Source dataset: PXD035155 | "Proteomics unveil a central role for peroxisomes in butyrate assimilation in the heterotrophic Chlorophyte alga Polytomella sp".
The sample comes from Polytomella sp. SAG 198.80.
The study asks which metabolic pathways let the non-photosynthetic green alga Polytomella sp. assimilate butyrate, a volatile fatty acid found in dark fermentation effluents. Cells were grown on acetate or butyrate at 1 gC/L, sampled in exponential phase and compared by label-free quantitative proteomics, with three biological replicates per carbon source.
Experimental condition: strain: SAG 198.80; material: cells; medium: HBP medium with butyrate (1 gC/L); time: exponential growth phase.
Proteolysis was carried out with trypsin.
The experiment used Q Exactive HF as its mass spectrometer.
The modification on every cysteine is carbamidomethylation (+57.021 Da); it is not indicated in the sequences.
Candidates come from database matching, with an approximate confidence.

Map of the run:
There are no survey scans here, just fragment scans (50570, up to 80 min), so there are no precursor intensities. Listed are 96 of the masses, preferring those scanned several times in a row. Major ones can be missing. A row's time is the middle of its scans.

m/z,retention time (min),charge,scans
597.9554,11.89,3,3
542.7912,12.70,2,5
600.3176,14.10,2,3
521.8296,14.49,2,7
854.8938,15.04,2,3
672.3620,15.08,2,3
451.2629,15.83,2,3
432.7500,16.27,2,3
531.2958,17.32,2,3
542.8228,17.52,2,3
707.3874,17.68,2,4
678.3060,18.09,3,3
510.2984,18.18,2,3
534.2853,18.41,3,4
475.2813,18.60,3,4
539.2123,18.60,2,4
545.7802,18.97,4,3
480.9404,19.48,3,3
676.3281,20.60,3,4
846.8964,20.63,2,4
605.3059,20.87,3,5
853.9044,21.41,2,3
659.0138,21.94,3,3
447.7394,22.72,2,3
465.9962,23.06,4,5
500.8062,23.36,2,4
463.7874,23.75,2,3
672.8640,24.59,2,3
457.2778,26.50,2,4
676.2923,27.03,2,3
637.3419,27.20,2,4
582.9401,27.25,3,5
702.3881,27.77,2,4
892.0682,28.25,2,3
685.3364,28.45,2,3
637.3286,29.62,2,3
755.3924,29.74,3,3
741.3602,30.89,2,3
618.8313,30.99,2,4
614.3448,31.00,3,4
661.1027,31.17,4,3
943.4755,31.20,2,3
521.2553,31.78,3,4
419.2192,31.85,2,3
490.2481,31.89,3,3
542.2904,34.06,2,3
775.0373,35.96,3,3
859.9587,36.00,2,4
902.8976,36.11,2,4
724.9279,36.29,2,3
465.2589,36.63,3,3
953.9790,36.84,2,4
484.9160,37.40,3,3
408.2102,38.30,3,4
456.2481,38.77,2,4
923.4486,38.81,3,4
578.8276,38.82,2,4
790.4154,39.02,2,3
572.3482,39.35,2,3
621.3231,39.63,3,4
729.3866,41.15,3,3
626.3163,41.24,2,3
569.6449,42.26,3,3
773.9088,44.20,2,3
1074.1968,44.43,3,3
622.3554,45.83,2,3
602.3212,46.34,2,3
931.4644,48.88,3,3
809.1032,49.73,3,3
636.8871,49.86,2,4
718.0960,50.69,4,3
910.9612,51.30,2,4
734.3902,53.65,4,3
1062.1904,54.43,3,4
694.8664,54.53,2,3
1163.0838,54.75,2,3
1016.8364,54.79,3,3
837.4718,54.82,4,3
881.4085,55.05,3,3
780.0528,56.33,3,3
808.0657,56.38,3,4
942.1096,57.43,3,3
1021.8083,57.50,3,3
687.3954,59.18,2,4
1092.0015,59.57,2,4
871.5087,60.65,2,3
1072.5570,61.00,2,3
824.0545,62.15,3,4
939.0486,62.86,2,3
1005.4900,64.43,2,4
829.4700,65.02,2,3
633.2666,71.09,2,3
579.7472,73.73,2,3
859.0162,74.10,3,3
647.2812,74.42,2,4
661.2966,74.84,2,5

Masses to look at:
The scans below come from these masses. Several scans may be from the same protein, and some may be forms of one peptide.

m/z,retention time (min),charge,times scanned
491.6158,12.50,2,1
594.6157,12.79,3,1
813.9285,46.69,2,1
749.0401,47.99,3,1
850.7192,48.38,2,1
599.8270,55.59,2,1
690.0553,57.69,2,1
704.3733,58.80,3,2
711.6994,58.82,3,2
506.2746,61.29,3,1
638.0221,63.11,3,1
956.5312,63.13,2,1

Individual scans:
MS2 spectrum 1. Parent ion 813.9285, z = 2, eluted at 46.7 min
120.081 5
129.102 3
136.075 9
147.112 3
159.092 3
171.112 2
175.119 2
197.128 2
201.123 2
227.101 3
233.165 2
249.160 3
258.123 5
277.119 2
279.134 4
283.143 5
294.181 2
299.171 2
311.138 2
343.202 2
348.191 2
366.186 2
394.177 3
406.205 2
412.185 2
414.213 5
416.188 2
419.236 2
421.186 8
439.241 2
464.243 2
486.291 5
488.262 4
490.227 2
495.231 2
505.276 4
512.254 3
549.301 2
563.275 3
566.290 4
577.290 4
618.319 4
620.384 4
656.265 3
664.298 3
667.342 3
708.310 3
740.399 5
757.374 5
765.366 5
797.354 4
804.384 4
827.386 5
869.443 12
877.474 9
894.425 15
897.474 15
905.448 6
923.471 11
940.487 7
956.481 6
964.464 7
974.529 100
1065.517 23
Match: YFTAGLPPLTFSAGGK
Match probability: 0.90
Labelled peaks:
120.081 Imm-F
129.102 y1-H2O
136.075 Imm-Y
147.112 y1
283.143 a2
311.138 b2
394.177 b3-H2O
412.185 b3
439.241 y9^2
566.290 y6
667.342 y7
877.474 y9
974.529 y10

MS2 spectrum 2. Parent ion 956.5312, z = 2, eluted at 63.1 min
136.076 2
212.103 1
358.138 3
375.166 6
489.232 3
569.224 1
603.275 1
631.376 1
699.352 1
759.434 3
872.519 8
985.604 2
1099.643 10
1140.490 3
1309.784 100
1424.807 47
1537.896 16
Match: NPYIDPINILQTEILR
Match probability: 0.99
Labelled peaks:
136.076 Imm-Y
212.103 b2
358.138 b3-NH3
375.166 b3
489.232 int. PYID
603.275 b5
631.376 y5
759.434 y6
872.519 y7
985.604 y8
1099.643 y9
1309.784 y11
1424.807 y12
1537.896 y13

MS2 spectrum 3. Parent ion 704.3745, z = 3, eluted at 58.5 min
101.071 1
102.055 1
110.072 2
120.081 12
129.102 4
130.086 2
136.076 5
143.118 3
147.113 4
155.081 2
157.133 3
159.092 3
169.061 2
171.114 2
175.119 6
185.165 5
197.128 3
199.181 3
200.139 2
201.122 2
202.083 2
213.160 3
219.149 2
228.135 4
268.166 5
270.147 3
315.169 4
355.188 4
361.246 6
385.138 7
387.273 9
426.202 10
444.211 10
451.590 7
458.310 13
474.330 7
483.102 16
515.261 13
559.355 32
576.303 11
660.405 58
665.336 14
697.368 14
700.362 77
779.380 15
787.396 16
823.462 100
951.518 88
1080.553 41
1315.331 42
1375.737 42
Match: FGTAGVAISNLEQYTTAVLR
Match probability: 0.90
Labelled peaks:
101.071 Imm-Q
102.055 Imm-E
120.081 Imm-F
136.076 Imm-Y
143.118 int. VA-CO
171.114 int. VA
175.119 y1
185.165 int. VL-CO
200.139 int. NL-CO
201.122 int. IS
202.083 int. SN
213.160 int. VL
228.135 int. NL
387.273 y3
444.211 int. SNLE
458.310 y4
515.261 b6-H2O
559.355 y5
660.405 y6
823.462 y7
951.518 y8
1080.553 y9

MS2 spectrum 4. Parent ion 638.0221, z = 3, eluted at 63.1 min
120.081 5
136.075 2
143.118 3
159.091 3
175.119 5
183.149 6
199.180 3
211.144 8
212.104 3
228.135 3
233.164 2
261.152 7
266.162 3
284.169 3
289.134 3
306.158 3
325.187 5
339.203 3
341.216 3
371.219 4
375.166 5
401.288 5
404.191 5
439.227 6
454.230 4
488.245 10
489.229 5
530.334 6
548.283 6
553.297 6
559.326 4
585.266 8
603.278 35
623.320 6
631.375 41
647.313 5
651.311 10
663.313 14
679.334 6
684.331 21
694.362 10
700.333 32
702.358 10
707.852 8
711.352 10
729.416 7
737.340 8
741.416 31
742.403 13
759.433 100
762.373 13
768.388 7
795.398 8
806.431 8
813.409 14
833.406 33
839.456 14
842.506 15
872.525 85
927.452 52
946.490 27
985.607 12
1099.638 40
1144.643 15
The same neutral mass as scan 2, in a different charge state and at about the same time. Recurring here: that scan's b2, b3, b5, y5, y6, y7, y8 and y9.
Match: NPYIDPINILQTEILR
Match probability: 0.98
Labelled peaks:
136.075 Imm-Y
175.119 y1
183.149 int. PI-CO
211.144 int. PI
212.104 b2
228.135 int. IN
325.187 int. PIN
341.216 int. INI
371.219 y6-H2O^2
375.166 b3
401.288 y3
488.245 b4
530.334 y4
585.266 b5-H2O
603.278 b5
631.375 y5
700.333 b6
741.416 y6-H2O
742.403 y6-NH3
759.433 y6
795.398 b7-H2O
813.409 b7
872.525 y7
927.452 b8
985.607 y8
1099.638 y9

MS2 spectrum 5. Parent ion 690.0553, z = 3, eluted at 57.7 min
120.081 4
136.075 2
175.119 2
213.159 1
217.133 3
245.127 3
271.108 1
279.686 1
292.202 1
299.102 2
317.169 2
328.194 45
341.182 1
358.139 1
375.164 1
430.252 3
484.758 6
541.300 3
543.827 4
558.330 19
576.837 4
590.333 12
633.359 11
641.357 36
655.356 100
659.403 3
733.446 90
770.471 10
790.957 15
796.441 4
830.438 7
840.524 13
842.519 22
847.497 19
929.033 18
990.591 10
Match: NPYIDPINILQTEILRR
Match probability: 0.90
Labelled peaks:
136.075 Imm-Y
175.119 y1
358.139 b3-NH3
375.164 b3
733.446 y12^2
790.957 y13^2
847.497 y14^2
929.033 y15^2

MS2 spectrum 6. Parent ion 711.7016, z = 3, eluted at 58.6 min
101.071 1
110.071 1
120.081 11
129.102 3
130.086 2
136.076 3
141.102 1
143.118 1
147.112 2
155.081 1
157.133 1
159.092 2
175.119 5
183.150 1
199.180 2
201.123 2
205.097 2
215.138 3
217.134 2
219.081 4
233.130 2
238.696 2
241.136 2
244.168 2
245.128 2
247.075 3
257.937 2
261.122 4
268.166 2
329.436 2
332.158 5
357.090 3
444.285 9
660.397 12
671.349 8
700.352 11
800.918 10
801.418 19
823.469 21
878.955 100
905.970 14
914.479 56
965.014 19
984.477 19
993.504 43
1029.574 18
Match: FGTAGVAISNLEQYTTAVLR and a sodium ion in place of a proton (+21.982 Da), position not fixed by the fragments
Match probability: 0.40
Labelled peaks:
101.071 Imm-Q
120.081 Imm-F
136.076 Imm-Y
175.119 y1
201.123 int. IS
205.097 b2
660.397 y6
700.352 y12-NH3^2
800.918 y14^2
823.469 y7
878.955 y16^2
905.970 y17-NH3^2
914.479 y17^2
965.014 y18^2
993.504 y19^2

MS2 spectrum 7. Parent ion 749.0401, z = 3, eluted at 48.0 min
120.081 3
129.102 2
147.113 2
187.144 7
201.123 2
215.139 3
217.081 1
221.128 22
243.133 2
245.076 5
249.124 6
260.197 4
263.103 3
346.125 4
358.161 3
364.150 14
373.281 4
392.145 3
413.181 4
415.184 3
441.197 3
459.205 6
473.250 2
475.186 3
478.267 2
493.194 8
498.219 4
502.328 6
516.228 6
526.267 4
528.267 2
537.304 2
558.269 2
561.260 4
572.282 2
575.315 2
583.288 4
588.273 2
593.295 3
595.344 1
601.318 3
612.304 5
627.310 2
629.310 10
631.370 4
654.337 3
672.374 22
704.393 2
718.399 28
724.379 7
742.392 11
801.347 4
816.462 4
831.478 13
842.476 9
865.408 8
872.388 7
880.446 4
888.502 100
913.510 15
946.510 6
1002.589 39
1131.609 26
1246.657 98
Match: no peptide assigned

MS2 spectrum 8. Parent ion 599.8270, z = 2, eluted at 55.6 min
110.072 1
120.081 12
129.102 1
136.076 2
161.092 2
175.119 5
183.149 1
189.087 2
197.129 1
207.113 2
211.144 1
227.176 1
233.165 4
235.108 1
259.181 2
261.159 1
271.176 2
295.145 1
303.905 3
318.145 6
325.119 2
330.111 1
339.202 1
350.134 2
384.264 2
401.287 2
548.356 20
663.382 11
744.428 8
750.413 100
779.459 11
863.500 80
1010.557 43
Match: TSFLSDFLLR
Match probability: 0.99
Labelled peaks:
120.081 Imm-F
161.092 a2
175.119 y1
189.087 b2
207.113 int. SF-CO
227.176 int. LL
233.165 int. FL-CO
235.108 int. SF
261.159 int. FL
271.176 y2-NH3
318.145 b3-H2O
350.134 int. SDF
384.264 y3-NH3
401.287 y3
548.356 y4
663.382 y5
750.413 y6
863.500 y7
1010.557 y8

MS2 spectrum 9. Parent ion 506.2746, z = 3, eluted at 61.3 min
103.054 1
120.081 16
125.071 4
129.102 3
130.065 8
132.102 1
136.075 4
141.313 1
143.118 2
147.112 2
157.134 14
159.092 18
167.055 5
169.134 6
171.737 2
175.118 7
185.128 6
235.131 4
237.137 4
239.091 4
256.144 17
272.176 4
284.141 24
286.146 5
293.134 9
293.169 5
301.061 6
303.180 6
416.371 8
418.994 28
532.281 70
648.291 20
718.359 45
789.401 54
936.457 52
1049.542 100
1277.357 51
Match: AIPWIFAWTQQR
Match probability: 0.99
Labelled peaks:
120.081 Imm-F
157.134 a2
159.092 Imm-W
175.118 y1
185.128 b2
256.144 int. PW-CO
284.141 int. PW
286.146 y2-NH3
303.180 y2
532.281 y4
718.359 y5
789.401 y6
936.457 y7
1049.542 y8

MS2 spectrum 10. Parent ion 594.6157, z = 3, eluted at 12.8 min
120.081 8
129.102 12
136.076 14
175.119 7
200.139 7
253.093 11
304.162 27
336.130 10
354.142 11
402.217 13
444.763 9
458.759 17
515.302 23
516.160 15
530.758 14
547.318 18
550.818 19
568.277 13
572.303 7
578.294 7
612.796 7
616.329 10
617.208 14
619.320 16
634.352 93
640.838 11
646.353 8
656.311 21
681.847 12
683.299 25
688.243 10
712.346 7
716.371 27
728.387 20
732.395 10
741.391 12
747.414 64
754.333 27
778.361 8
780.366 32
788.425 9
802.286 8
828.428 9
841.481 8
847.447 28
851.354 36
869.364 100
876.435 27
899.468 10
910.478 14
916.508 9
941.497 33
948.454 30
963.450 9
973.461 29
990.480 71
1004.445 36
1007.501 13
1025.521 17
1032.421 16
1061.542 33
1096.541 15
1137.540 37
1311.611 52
Match: GAVNESSFNETVKDER
Match probability: 0.99
Labelled peaks:
120.081 Imm-F
175.119 y1
200.139 a3
304.162 y2
612.796 y10^2
646.353 y5
656.311 y11^2
747.414 y6
876.435 y7
973.461 y8-NH3
990.480 y8
1137.540 y9
1311.611 y11

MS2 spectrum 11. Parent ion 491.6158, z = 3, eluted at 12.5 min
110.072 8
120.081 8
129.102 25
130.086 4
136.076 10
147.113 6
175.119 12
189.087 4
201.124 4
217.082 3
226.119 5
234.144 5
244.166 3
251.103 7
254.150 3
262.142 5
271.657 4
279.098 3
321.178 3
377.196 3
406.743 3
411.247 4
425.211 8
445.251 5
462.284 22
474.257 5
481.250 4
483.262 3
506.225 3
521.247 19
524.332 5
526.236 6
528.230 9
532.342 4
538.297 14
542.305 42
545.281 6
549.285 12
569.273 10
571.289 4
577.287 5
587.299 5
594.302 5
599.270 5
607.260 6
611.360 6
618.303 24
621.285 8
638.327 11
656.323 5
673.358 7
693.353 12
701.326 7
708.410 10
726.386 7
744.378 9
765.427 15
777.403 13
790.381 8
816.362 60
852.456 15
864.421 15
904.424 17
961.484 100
Match: KAAIKPSDLDLSSK
Match probability: 0.99
Labelled peaks:
129.102 y1-H2O
130.086 y1-NH3
147.113 y1
234.144 y2
254.150 b3-NH3
321.178 y3
481.250 y9^2
528.230 int. PSDLD
549.285 y5
777.403 y7
864.421 y8
961.484 y9

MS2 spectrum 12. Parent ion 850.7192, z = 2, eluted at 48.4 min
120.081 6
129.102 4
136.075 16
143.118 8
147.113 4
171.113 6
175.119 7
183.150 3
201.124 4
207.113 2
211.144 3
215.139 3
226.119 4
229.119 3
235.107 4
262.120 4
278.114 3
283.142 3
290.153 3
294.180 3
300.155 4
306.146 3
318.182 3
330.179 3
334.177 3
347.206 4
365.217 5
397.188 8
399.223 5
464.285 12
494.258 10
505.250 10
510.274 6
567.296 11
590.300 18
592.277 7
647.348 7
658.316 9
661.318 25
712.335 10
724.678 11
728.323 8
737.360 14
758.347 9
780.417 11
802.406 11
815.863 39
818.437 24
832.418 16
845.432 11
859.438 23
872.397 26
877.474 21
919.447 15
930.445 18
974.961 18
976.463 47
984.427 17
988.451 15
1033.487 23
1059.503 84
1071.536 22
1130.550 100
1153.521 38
Match: no peptide assigned

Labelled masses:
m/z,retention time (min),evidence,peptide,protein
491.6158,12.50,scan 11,KAAIKPSDLDLSSK,DNA-directed RNA polymerase subunit (A0A6U0VHR6)
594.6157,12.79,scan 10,GAVNESSFNETVKDER,DNA-directed RNA polymerase subunit (A0A6U0VHR6)
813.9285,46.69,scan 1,YFTAGLPPLTFSAGGK,DNA-directed RNA polymerase subunit (A0A6U0VHR6)
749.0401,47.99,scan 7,unassigned,-
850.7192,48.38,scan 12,unassigned,-
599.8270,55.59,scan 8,TSFLSDFLLR,UBX domain-containing protein (A0A7S0UJM2)
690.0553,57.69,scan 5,NPYIDPINILQTEILRR,Phosphoenolpyruvate carboxylase (A0A7S0V6Q7)
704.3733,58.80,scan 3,FGTAGVAISNLEQYTTAVLR,Phosphoenolpyruvate carboxylase (A0A7S0V6Q7)
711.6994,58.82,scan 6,FGTAGVAISNLEQYTTAVLR + a sodium ion in place of a proton (+21.982 Da) (site open) (only a guess),"Phosphoenolpyruvate carboxylase (A0A7S0V6Q7), if the peptide is right"
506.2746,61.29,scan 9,AIPWIFAWTQQR,Phosphoenolpyruvate carboxylase (A0A7S0V6Q7)
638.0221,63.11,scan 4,NPYIDPINILQTEILR,Phosphoenolpyruvate carboxylase (A0A7S0V6Q7)
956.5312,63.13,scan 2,NPYIDPINILQTEILR,Phosphoenolpyruvate carboxylase (A0A7S0V6Q7)

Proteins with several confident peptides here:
- Scans 1, 10 and 11: 3 peptides of DNA-directed RNA polymerase subunit (PPAR00522_LOCUS10143, A0A6U0VHR6, Polytomella parva). These scans cover residues 145-160, 319-332 and 799-814 of its 1588 residues.
- Scans 2, 3, 4, 5 and 9: 4 peptides of Phosphoenolpyruvate carboxylase (PPAR00522_LOCUS15599, A0A7S0V6Q7, Polytomella parva). These scans cover residues 182-201, 276-287 and 397-413 of its 442 residues. Scan 6 may belong here too.